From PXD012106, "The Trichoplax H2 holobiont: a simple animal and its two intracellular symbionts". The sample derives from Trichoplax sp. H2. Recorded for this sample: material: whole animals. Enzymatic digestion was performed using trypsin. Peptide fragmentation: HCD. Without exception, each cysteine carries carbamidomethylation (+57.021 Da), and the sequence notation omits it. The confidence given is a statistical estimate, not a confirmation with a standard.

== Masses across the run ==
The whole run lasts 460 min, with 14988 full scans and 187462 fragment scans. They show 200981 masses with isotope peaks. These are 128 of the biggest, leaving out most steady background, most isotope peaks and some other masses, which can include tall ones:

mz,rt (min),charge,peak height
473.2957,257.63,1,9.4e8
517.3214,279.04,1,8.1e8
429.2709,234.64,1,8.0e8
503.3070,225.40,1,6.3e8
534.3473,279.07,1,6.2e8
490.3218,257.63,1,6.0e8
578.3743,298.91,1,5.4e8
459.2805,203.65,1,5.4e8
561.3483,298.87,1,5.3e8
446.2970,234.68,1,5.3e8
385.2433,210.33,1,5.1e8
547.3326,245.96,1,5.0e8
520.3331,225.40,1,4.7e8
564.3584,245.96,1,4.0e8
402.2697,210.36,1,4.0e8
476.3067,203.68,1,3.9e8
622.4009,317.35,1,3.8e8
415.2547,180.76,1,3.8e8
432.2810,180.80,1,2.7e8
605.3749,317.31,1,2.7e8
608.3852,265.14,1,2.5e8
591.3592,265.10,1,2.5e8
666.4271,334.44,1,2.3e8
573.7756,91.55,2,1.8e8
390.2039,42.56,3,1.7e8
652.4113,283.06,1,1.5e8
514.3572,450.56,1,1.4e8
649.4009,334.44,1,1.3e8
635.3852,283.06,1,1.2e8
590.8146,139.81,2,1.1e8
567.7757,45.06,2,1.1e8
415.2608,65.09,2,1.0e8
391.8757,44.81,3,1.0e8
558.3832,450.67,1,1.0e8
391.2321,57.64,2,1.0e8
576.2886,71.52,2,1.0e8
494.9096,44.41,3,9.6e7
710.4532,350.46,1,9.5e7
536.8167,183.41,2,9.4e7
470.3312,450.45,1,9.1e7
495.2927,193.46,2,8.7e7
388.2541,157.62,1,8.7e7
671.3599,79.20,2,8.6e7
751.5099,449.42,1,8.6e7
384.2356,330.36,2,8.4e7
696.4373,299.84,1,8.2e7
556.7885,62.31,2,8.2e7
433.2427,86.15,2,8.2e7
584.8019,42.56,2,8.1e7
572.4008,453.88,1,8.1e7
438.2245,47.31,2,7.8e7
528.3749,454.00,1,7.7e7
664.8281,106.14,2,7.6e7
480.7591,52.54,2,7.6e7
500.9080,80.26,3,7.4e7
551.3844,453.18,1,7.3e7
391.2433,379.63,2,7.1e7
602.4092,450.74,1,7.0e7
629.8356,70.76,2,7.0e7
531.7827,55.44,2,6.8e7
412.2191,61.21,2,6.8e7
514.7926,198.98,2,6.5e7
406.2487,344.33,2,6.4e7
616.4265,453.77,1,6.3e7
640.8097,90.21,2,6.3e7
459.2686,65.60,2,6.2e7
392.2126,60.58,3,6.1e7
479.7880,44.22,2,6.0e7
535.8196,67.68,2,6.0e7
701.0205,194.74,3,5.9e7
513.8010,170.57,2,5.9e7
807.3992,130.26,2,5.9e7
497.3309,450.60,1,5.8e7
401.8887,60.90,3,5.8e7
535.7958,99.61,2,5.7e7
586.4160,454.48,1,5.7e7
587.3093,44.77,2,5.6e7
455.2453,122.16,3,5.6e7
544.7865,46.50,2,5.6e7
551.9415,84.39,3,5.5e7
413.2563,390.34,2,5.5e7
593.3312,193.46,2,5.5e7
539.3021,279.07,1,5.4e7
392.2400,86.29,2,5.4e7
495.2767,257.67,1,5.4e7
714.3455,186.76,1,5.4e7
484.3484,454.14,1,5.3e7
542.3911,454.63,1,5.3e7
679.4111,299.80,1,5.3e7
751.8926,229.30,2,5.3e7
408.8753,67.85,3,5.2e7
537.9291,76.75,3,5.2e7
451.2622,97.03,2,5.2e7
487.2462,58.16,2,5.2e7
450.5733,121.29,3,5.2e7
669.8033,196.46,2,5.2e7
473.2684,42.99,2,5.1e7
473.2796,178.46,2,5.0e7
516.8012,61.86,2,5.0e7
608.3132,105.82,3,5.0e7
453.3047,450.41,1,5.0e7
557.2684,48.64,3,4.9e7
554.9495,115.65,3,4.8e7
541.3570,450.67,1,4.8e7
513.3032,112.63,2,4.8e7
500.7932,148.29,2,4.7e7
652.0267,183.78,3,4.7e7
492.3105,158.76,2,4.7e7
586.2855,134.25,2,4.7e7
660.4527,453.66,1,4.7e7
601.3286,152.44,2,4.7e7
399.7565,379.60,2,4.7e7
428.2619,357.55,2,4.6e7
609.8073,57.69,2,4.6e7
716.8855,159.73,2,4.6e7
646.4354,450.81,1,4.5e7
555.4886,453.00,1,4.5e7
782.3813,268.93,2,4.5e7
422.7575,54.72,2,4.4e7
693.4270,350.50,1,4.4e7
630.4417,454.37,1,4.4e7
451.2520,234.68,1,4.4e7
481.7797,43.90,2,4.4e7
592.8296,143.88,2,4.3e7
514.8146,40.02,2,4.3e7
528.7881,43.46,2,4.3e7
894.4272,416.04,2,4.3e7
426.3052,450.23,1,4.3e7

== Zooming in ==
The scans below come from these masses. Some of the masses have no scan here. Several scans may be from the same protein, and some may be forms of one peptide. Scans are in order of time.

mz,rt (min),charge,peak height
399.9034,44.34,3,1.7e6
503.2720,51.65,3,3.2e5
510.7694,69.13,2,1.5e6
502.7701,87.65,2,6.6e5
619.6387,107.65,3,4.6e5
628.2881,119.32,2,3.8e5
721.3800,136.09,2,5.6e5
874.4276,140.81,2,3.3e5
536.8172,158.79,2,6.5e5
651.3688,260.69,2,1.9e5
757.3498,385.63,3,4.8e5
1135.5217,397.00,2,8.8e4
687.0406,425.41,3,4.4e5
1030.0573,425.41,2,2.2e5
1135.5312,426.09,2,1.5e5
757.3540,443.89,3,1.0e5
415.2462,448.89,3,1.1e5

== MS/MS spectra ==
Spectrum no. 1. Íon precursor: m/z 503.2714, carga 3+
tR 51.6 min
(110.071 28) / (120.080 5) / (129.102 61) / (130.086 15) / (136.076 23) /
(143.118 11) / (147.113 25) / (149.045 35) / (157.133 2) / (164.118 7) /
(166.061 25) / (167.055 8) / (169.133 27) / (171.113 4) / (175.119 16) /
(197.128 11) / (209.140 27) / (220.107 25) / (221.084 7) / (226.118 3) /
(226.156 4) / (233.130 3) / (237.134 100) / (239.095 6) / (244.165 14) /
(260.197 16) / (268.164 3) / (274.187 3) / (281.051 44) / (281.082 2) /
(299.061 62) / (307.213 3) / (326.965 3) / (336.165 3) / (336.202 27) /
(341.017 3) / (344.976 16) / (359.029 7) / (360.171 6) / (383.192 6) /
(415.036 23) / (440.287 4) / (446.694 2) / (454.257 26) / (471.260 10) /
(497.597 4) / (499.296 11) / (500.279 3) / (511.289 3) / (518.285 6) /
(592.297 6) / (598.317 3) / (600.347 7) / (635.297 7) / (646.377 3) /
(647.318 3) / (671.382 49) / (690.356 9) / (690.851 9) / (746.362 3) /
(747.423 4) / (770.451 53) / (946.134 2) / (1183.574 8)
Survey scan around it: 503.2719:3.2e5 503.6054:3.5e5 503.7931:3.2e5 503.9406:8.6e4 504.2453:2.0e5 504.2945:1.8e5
Candidate sequences:
1. KPVADSYTKEELK [highly likely, 90%]
Source protein: Uncharacterized protein (TRIADDRAFT_55573, B3RV94, Trichoplax adhaerens)
Labelled peaks: y1 (147.11) | y2 (260.20) | y4 (518.29) | y5 (646.38) | y6 (747.42) | y10 (1183.57) | y10²⁺ (592.30) | y12²⁺ (690.36) | b2 (226.16) | b5 (511.29) | b6 (598.32) | y1-H2O (129.10) | y1-NH3 (130.09) | b3-H2O (307.21) | precursor-NH3³⁺ (497.60) | Imm-Y (136.08) | y12²⁺ M+1 (690.85)

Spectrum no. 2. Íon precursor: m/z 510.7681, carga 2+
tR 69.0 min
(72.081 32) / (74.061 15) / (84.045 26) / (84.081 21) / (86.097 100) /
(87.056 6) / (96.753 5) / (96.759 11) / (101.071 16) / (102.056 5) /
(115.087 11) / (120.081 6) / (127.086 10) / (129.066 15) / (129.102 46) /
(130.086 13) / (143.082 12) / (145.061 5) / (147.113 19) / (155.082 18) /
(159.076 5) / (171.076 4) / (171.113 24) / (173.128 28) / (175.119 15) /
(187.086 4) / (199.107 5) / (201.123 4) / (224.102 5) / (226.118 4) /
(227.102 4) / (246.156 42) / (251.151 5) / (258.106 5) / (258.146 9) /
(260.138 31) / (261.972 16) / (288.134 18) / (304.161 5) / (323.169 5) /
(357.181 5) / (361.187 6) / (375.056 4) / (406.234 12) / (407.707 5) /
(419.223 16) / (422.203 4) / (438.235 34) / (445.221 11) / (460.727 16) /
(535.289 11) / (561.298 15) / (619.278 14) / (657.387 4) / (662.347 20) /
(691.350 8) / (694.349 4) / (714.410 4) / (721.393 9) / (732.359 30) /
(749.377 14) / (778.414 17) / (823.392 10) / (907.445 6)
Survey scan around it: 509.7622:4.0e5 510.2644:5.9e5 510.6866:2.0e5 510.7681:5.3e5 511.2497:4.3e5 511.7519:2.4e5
Candidate sequences:
1. LGTSTSLDAR [almost certain, 99%]
Source protein: Protein transport protein Sec24B (TRIADDRAFT_29956, B3S654, Trichoplax adhaerens)
Labelled peaks: y1 (175.12) | y2 (246.16) | y5 (561.30) | y6 (662.35) | y7 (749.38) | y9 (907.45) | b2 (171.11) | y9-H2O²⁺ (445.22) | Imm-T (74.06) | Imm-L/I (86.10)
Probably co-isolated: SGPGSVLM(ox)QK/2 at m/z 510.26, with b2 (145.06) | y1 (147.11) | y3 (422.20) | y4 (535.29) | y6 (721.39) | y7 (778.41)

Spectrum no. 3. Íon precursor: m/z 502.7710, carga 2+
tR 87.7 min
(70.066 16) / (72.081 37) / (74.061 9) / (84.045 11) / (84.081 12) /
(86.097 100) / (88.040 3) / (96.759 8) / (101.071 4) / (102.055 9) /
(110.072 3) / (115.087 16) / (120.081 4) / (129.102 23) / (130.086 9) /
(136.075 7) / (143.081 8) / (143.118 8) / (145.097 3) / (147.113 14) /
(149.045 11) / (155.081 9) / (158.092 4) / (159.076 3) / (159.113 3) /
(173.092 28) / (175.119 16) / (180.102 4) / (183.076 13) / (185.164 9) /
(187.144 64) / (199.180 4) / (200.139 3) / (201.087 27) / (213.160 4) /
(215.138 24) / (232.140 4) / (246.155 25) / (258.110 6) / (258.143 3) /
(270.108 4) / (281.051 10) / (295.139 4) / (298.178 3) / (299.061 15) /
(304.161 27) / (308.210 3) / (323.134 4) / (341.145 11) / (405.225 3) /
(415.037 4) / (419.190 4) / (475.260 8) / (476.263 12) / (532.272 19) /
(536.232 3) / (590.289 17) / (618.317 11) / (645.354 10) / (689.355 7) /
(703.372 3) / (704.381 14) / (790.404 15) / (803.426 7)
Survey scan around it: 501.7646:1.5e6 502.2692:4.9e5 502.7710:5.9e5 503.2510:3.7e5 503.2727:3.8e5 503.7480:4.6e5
Candidate sequences:
1. TLTASIGDAR [almost certain, 99%]
Source protein: Protein transport protein Sec24B (TRIADDRAFT_29956, B3S654, Trichoplax adhaerens)
Labelled peaks: y1 (175.12) | y2 (246.16) | y6 (618.32) | y7 (689.36) | y8 (790.40) | b2 (215.14) | y1-NH3 (158.09) | b3-H2O (298.18) | a1 (74.06) | a2 (187.14) | SIG internal (258.14) | Imm-L/I (86.10) | Imm-D (88.04)

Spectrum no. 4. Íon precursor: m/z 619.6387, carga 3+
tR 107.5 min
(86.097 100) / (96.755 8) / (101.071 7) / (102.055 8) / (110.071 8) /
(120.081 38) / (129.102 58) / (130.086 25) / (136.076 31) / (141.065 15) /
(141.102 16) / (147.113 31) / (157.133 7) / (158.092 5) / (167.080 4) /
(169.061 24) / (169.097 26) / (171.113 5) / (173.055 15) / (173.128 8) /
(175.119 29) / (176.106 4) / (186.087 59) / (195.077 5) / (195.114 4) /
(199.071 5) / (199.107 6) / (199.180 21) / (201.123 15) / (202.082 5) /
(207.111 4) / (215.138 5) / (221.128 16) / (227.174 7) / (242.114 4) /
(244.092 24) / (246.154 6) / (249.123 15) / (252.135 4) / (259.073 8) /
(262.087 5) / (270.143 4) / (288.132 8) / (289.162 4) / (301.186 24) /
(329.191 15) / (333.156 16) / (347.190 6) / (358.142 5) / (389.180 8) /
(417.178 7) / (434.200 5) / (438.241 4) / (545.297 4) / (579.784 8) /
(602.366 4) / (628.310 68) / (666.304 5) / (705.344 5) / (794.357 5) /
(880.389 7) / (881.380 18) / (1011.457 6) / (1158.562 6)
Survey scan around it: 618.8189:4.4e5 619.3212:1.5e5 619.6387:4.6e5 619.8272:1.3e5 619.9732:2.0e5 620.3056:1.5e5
Candidate sequences:
1. ANFTPAPPEVQDKDAEK [almost certain, 99%]
Source protein: Uncharacterized protein (TRIADDRAFT_55573, B3RV94, Trichoplax adhaerens)
Labelled peaks: y1 (147.11) | y3 (347.19) | y6 (705.34) | y10 (1158.56) | y10²⁺ (579.78) | y11²⁺ (628.31) | b2 (186.09) | b3 (333.16) | b4 (434.20) | y1-H2O (129.10) | y1-NH3 (130.09) | b2-NH3 (169.06) | b4-NH3 (417.18) | a2 (158.09) | TPA-H2O internal (252.14) | TPA internal (270.14) | PPEVQD internal (666.30) | Imm-Q (101.07) | Imm-E (102.06) | Imm-F (120.08)

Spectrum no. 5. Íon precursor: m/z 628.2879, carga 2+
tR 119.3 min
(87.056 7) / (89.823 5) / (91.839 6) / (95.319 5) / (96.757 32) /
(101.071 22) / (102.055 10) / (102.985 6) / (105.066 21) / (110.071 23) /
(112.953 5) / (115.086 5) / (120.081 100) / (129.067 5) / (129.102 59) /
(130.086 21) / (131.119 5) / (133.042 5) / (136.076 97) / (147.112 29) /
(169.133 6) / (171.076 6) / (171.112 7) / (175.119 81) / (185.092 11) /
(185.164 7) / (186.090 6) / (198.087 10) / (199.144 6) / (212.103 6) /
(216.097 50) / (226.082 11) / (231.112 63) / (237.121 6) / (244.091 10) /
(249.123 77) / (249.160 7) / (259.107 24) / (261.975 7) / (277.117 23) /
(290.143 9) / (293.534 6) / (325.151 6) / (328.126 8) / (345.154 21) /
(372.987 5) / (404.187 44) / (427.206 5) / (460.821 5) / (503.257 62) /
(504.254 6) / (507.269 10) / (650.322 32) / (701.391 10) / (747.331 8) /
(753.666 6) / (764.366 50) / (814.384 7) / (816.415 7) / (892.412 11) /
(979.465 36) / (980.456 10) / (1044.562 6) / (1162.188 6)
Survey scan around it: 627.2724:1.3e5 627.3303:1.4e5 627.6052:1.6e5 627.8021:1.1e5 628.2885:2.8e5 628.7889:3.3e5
Candidate sequences:
1. EFSQNFVNDR [almost certain, 99%]
Source protein: Protein transport protein Sec24B (TRIADDRAFT_29956, B3S654, Trichoplax adhaerens)
Labelled peaks: y1 (175.12) | y2 (290.14) | y3 (404.19) | y4 (503.26) | y5 (650.32) | y6 (764.37) | y7 (892.41) | y8 (979.47) | b2 (277.12) | y6-NH3 (747.33) | b2-H2O (259.11) | a1 (102.06) | a2 (249.12) | SQ-H2O internal (198.09) | SQ internal (216.10) | Imm-N (87.06) | Imm-Q (101.07) | Imm-F (120.08)

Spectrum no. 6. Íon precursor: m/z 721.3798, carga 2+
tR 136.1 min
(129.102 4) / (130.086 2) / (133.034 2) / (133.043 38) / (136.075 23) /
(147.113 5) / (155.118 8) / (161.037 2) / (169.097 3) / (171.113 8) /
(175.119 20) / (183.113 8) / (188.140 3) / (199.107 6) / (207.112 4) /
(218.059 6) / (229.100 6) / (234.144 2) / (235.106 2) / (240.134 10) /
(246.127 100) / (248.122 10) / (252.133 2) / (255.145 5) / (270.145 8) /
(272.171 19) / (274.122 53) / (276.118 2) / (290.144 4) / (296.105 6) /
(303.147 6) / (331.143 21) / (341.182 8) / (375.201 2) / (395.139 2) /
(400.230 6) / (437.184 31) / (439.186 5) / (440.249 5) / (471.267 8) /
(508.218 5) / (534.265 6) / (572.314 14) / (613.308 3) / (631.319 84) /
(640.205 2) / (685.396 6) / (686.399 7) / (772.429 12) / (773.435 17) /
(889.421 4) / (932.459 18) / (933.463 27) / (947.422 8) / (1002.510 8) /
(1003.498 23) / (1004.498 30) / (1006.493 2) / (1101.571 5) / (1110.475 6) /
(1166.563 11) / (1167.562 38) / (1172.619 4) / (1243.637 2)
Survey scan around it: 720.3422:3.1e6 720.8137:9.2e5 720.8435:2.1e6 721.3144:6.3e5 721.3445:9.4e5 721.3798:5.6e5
Candidate sequences:
1. TPAAVLEENEQLK [highly likely, 90%]
Source protein: Uncharacterized protein (TRIADDRAFT_55573, B3RV94, Trichoplax adhaerens)
Labelled peaks: y1 (147.11) | y7 (889.42) | y8 (1002.51) | y9 (1101.57) | y10 (1172.62) | y11 (1243.64) | b2 (199.11) | b3 (270.15) | b4 (341.18) | b5 (440.25) | y1-H2O (129.10) | y1-NH3 (130.09) | b3-H2O (252.13) | a2 (171.11)
Probably co-isolated: CLYACSLTAQPR/2 at m/z 720.34, with y1 (175.12) | y2 (272.17) | b2 (274.12) | y3 (400.23) | b3 (437.18) | y4 (471.27) | b4 (508.22) | y5 (572.31) | y6 (685.40) | y7 (772.43) | y8 (932.46) | y9 (1003.50) | y10 (1166.56)

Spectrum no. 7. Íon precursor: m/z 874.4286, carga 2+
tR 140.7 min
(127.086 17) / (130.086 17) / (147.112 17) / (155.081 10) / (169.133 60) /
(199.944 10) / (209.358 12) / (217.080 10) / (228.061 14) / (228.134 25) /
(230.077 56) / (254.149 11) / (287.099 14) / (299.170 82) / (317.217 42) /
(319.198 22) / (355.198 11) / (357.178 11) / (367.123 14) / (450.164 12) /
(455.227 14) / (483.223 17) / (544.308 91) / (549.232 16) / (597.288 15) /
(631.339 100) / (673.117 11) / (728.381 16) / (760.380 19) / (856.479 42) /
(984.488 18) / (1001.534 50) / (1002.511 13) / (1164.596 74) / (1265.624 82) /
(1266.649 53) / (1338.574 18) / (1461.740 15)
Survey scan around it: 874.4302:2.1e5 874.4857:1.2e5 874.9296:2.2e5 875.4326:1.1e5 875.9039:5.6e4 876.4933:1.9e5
Candidate sequences:
1. NDGPVTYQLESPQTAK [almost certain, 99%]
Source protein: D-aminoacyl-tRNA deacylase (TRIADDRAFT_19862, B3RKW5, Trichoplax adhaerens)
Labelled peaks: y1 (147.11) | y3 (319.20) | y5 (544.31) | y6 (631.34) | y7 (760.38) | y9 (1001.53) | y10 (1164.60) | y11 (1265.62) | y13 (1461.74) | b2 (230.08) | b3 (287.10) | b5 (483.22) | y1-NH3 (130.09) | y9-NH3 (984.49) | b4-NH3 (367.12) | a5 (455.23) | GP-CO internal (127.09) | GP internal (155.08) | ES internal (217.08) | GPV internal (254.15) | GPVT internal (355.20)

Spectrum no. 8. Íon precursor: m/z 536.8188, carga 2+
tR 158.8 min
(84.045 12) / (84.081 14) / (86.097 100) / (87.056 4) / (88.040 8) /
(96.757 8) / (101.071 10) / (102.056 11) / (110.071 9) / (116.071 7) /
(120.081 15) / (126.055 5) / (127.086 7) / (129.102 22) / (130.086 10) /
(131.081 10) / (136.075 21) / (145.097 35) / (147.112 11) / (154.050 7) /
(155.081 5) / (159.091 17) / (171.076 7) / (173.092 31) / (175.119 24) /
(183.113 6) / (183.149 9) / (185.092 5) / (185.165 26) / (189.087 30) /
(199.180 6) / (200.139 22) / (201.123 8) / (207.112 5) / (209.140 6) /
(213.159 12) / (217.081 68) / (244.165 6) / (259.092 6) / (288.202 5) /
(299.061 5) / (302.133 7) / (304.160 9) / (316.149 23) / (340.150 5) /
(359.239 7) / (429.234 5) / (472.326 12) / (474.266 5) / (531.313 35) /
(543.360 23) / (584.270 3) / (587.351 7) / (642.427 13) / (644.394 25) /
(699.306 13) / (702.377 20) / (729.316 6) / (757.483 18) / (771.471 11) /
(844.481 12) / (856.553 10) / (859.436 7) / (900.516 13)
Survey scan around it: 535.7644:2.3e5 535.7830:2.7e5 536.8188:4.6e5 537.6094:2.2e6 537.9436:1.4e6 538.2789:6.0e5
Candidate sequences:
1. SEVILPSSLK [highly likely, 90%]
Source protein: Protein transport protein Sec24B (TRIADDRAFT_29956, B3S654, Trichoplax adhaerens)
Labelled peaks: y1 (147.11) | y5 (531.31) | y6 (644.39) | y7 (757.48) | y8 (856.55) | b2 (217.08) | b3 (316.15) | b4 (429.23) | y1-H2O (129.10) | y1-NH3 (130.09) | a2 (189.09) | Imm-E-H2O (84.05) | Imm-K-NH3 (84.08) | Imm-L/I (86.10) | Imm-E (102.06)
Probably co-isolated: TAEEVAALIR/2 at m/z 536.80, with b2 (173.09) | y1 (175.12) | y2 (288.20) | b3 (302.13) | y4 (472.33) | y5 (543.36) | y6 (642.43) | y7 (771.47) | y8 (900.52)

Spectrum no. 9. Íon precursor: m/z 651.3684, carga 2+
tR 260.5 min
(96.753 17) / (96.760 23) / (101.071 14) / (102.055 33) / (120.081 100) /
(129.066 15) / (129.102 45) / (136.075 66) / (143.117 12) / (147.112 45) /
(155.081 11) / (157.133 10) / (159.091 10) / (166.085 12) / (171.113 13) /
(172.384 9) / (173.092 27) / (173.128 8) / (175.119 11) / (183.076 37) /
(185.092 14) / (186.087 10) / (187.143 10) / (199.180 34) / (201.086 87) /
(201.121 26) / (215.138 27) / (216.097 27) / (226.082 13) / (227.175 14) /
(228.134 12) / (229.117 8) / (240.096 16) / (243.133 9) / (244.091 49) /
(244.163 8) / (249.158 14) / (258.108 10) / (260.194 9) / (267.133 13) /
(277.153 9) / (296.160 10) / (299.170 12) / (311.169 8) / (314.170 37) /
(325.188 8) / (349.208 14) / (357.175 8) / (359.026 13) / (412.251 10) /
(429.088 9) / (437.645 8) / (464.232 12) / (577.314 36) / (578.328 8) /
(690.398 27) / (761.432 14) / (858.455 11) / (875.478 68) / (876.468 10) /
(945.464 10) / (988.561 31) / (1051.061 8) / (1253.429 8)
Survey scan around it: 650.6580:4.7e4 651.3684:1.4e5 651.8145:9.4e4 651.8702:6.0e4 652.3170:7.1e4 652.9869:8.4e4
Candidate sequences:
1. EALLNAIIDTTK [almost certain, 99%]
Source protein: Protein transport protein Sec24B (TRIADDRAFT_29956, B3S654, Trichoplax adhaerens)
Labelled peaks: y1 (147.11) | y3 (349.21) | y4 (464.23) | y5 (577.31) | y6 (690.40) | y7 (761.43) | y8 (875.48) | y9 (988.56) | b2 (201.09) | b3 (314.17) | y1-H2O (129.10) | y8-NH3 (858.46) | y11-NH3²⁺ (578.33) | b2-H2O (183.08) | b3-H2O (296.16) | a1 (102.06) | a2 (173.09) | LNA internal (299.17) | ALLN internal (412.25)

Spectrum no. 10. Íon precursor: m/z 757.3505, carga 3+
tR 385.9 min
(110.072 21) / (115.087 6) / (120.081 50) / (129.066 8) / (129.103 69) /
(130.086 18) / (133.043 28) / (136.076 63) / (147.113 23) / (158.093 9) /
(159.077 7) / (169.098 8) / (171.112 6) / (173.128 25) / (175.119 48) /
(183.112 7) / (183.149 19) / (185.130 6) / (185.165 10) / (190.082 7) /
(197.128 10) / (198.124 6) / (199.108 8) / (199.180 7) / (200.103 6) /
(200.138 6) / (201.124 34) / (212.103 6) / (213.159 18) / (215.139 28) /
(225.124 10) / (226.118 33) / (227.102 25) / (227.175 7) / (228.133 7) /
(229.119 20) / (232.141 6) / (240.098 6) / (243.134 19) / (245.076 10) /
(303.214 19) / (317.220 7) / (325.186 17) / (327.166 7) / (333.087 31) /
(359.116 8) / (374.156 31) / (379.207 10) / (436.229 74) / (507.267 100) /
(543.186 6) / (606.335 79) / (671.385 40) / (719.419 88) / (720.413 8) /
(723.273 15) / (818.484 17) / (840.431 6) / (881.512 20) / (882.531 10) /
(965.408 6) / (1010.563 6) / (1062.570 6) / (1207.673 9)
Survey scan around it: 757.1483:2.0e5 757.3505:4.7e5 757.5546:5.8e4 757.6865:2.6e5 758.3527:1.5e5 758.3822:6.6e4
Candidate sequences:
1. DGCLNYIEENDEVLVAGFGR [almost certain, 99%]
Source protein: Small ribosomal subunit protein uS12 (TRIADDRAFT_63082, B3RI96, Trichoplax adhaerens)
Labelled peaks: y1 (175.12) | y2 (232.14) | y3 (379.21) | y4 (436.23) | y5 (507.27) | y6 (606.34) | y7 (719.42) | y8 (818.48) | y10 (1062.57) | b3 (333.09) | b6 (723.27) | b8 (965.41) | y1-NH3 (158.09) | b5-NH3 (543.19) | AG internal (129.07) | VA internal (171.11) | VL-CO internal (185.17) | LN-CO internal (200.14) | EV-CO internal (201.12) | VL internal (213.16) | IE-CO internal (215.14) | IE-H2O internal (225.12) | LN internal (228.13) | EV internal (229.12) | IE internal (243.13) | DE internal (245.08) | Imm-F (120.08) | Imm-C(cam) (133.04) | Imm-Y (136.08)

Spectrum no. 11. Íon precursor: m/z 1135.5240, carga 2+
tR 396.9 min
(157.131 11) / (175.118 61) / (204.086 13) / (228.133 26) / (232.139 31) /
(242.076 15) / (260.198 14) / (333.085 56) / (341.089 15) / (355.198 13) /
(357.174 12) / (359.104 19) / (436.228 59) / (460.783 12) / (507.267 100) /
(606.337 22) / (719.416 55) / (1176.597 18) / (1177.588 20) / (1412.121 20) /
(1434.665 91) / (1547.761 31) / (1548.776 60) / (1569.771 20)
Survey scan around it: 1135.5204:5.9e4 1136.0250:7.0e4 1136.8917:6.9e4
Same neutral mass as scan 10, in a different charge state, but 11 min later. Shared peaks include scan 10's b3, y1, y2, y4, y5, y6 and y7.
Candidate sequences:
1. DGCLNYIEENDEVLVAGFGR [almost certain, 99%]
Source protein: Small ribosomal subunit protein uS12 (TRIADDRAFT_63082, B3RI96, Trichoplax adhaerens)
Labelled peaks: y1 (175.12) | y2 (232.14) | y4 (436.23) | y5 (507.27) | y6 (606.34) | y7 (719.42) | y11 (1176.60) | y13 (1434.67) | y14 (1547.76) | b3 (333.09) | LN internal (228.13)

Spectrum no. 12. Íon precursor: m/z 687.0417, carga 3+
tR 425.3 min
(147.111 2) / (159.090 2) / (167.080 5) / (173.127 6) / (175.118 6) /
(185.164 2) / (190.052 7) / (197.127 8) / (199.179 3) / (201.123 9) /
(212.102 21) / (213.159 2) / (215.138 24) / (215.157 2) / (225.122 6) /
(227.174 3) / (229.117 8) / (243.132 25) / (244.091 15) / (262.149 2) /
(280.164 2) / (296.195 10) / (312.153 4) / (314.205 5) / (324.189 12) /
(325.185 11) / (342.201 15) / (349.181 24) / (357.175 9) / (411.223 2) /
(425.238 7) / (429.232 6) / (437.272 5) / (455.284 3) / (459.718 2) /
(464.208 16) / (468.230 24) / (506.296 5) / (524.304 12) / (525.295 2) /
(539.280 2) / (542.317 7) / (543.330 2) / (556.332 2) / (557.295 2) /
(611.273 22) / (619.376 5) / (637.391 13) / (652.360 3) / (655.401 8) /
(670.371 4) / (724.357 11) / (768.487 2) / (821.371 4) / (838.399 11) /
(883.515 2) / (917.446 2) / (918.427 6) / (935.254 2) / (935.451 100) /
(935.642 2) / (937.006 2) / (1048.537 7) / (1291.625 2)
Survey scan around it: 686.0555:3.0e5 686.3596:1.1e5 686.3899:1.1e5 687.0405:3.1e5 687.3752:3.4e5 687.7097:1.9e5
Candidate sequences:
1. ELVLSLLDQLPNLFDSSR [almost certain, 99%]
Source protein: Protein transport protein Sec24B (TRIADDRAFT_29956, B3S654, Trichoplax adhaerens)
Labelled peaks: y1 (175.12) | y2 (262.15) | y3 (349.18) | y4 (464.21) | y5 (611.27) | y6 (724.36) | y7 (838.40) | y8 (935.45) | y8²⁺ (468.23) | y9 (1048.54) | y11 (1291.63) | b2 (243.13) | b3 (342.20) | b4 (455.28) | b5 (542.32) | b6 (655.40) | b7 (768.49) | b8 (883.52) | y7-NH3 (821.37) | y8-H2O (917.45) | y8-NH3 (918.43) | y8-NH3²⁺ (459.72) | b2-H2O (225.12) | b3-H2O (324.19) | b4-H2O (437.27) | b5-H2O (524.30) | b6-H2O (637.39) | a2 (215.14) | a3 (314.21) | LS-CO internal (173.13) | LV-CO internal (185.16) | LL-CO internal (199.18) | LS internal (201.12) | PN internal (212.10) | LV internal (213.16) | LL internal (227.17) | LD internal (229.12) | DQ internal (244.09) | LPN internal (325.19) | LDQ internal (357.18) | SLLD internal (429.23)

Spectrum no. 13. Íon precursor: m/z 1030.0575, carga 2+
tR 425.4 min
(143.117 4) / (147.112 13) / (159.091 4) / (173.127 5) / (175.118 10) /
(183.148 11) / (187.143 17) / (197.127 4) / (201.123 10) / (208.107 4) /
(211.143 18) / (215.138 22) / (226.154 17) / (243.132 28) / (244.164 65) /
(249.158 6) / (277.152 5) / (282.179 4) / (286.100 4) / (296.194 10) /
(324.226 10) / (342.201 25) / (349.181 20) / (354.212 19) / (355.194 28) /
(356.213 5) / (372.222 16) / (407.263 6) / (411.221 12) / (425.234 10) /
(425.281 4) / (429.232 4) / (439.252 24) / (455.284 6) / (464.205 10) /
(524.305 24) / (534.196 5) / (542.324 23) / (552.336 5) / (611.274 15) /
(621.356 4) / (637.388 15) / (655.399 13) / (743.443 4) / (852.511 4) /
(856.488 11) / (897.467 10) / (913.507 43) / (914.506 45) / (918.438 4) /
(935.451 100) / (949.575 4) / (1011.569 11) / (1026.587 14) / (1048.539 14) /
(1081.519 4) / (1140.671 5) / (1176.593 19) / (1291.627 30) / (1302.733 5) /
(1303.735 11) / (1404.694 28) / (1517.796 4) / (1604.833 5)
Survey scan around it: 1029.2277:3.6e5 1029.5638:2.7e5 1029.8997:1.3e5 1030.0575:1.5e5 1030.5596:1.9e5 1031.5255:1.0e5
The same neutral mass as scan 12, at another charge and at about the same time. Shared peaks include that scan's b6, y1, y3, y4, y5, y8, y9 and y11.
Candidate sequences:
1. ELVLSLLDQLPNLFDSSR [almost certain, 98%]
Source protein: Protein transport protein Sec24B (TRIADDRAFT_29956, B3S654, Trichoplax adhaerens)
Labelled peaks: y1 (175.12) | y3 (349.18) | y4 (464.21) | y5 (611.27) | y8 (935.45) | y9 (1048.54) | y10 (1176.59) | y11 (1291.63) | y12 (1404.69) | y13 (1517.80) | y14 (1604.83) | b2 (243.13) | b3 (342.20) | b4 (455.28) | b6 (655.40) | b9 (1011.57) | y8-NH3 (918.44) | b5-H2O (524.31) | b6-H2O (637.39) | a2 (215.14) | LS-CO internal (173.13) | LP-CO internal (183.15) | LS internal (201.12) | LP internal (211.14) | SLLD internal (429.23)

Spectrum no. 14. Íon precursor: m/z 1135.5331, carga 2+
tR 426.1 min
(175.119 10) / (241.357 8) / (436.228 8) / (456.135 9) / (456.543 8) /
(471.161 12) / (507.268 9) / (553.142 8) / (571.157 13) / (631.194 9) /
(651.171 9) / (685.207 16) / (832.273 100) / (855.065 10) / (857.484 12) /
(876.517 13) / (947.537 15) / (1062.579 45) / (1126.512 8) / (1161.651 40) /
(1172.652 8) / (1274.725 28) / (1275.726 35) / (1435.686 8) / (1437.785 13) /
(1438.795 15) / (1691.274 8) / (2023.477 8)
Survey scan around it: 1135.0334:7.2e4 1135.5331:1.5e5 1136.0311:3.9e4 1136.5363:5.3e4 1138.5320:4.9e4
Same precursor as scan 11, but 29 min later. Recurring here: that scan's y1, y4 and y5.
Candidate sequences:
1. DGCLNYIEENDEVLVAGFGR [highly likely, 90%]
Source protein: Small ribosomal subunit protein uS12 (TRIADDRAFT_63082, B3RI96, Trichoplax adhaerens)
Labelled peaks: y1 (175.12) | y4 (436.23) | y5 (507.27) | y9 (947.54) | y10 (1062.58) | precursor-H2O²⁺ (1126.51)

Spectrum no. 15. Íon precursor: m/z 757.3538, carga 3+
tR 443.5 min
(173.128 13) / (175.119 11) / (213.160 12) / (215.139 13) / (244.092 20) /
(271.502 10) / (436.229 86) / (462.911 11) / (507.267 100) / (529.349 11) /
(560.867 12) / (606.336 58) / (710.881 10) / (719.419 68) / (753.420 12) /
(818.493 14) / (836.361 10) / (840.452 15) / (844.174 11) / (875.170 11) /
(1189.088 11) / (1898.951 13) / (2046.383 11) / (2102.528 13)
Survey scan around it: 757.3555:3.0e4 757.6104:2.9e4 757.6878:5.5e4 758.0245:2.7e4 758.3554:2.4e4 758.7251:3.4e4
Same neutral mass as scan 11, at another charge, but 47 min later. Recurring here: scan 11's y1, y4, y5, y6 and y7.
Candidate sequences:
1. DGCLNYIEENDEVLVAGFGR [highly likely, 90%]
Source protein: Small ribosomal subunit protein uS12 (TRIADDRAFT_63082, B3RI96, Trichoplax adhaerens)
Labelled peaks: y1 (175.12) | y4 (436.23) | y5 (507.27) | y6 (606.34) | y7 (719.42) | y8 (818.49) | b7 (836.36) | VL internal (213.16) | EN internal (244.09)

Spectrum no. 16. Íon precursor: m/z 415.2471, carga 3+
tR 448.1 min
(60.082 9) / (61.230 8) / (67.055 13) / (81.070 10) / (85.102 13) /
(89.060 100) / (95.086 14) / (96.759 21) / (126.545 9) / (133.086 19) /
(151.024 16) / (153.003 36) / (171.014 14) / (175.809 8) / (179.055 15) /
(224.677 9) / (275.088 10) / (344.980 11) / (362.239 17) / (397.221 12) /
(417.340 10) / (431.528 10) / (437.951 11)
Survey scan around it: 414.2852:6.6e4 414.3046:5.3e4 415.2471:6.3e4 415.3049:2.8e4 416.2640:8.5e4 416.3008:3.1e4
Candidate sequences:
1. EPKITAIEKSK [about even, 45%]
2. something else [about even, 55%]
Source protein: DNA topoisomerase 2 (TRIADDRAFT_23201, B3RRE6, Trichoplax adhaerens), if the peptide is right
Labelled peaks: y3 (362.24)

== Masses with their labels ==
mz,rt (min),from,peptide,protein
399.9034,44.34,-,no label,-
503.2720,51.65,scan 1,KPVADSYTKEELK,Uncharacterized protein (B3RV94)
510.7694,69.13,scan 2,LGTSTSLDAR,Protein transport protein Sec24B (B3S654)
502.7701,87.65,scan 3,TLTASIGDAR,Protein transport protein Sec24B (B3S654)
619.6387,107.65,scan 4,ANFTPAPPEVQDKDAEK,Uncharacterized protein (B3RV94)
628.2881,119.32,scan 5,EFSQNFVNDR,Protein transport protein Sec24B (B3S654)
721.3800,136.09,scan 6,TPAAVLEENEQLK,Uncharacterized protein (B3RV94)
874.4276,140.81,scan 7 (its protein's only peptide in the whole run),NDGPVTYQLESPQTAK,D-aminoacyl-tRNA deacylase (B3RKW5) (rests on one peptide)
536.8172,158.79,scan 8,SEVILPSSLK,Protein transport protein Sec24B (B3S654)
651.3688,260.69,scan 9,EALLNAIIDTTK,Protein transport protein Sec24B (B3S654)
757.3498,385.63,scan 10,DGCLNYIEENDEVLVAGFGR,Small ribosomal subunit protein uS12 (B3RI96)
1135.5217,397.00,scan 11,DGCLNYIEENDEVLVAGFGR,Small ribosomal subunit protein uS12 (B3RI96)
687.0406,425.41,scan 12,ELVLSLLDQLPNLFDSSR,Protein transport protein Sec24B (B3S654)
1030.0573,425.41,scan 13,ELVLSLLDQLPNLFDSSR,Protein transport protein Sec24B (B3S654)
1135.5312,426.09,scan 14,DGCLNYIEENDEVLVAGFGR,Small ribosomal subunit protein uS12 (B3RI96)
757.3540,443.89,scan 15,DGCLNYIEENDEVLVAGFGR,Small ribosomal subunit protein uS12 (B3RI96)
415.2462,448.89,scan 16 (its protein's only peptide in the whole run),EPKITAIEKSK (only a guess),"DNA topoisomerase 2 (B3RRE6), if the peptide is right (rests on one peptide)"

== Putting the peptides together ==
- Scans 1, 4 and 6: 3 peptides of Uncharacterized protein (TRIADDRAFT_55573, B3RV94, Trichoplax adhaerens). These scans cover residues 66-78, 181-197 and 285-297 of its 471 residues.
- Scans 2, 3, 5, 8, 9, 12 and 13: 6 peptides of Protein transport protein Sec24B (TRIADDRAFT_29956, B3S654, Trichoplax adhaerens). These scans cover residues 205-222, 468-489, 501-510, 527-536 and 678-687 of its 706 residues.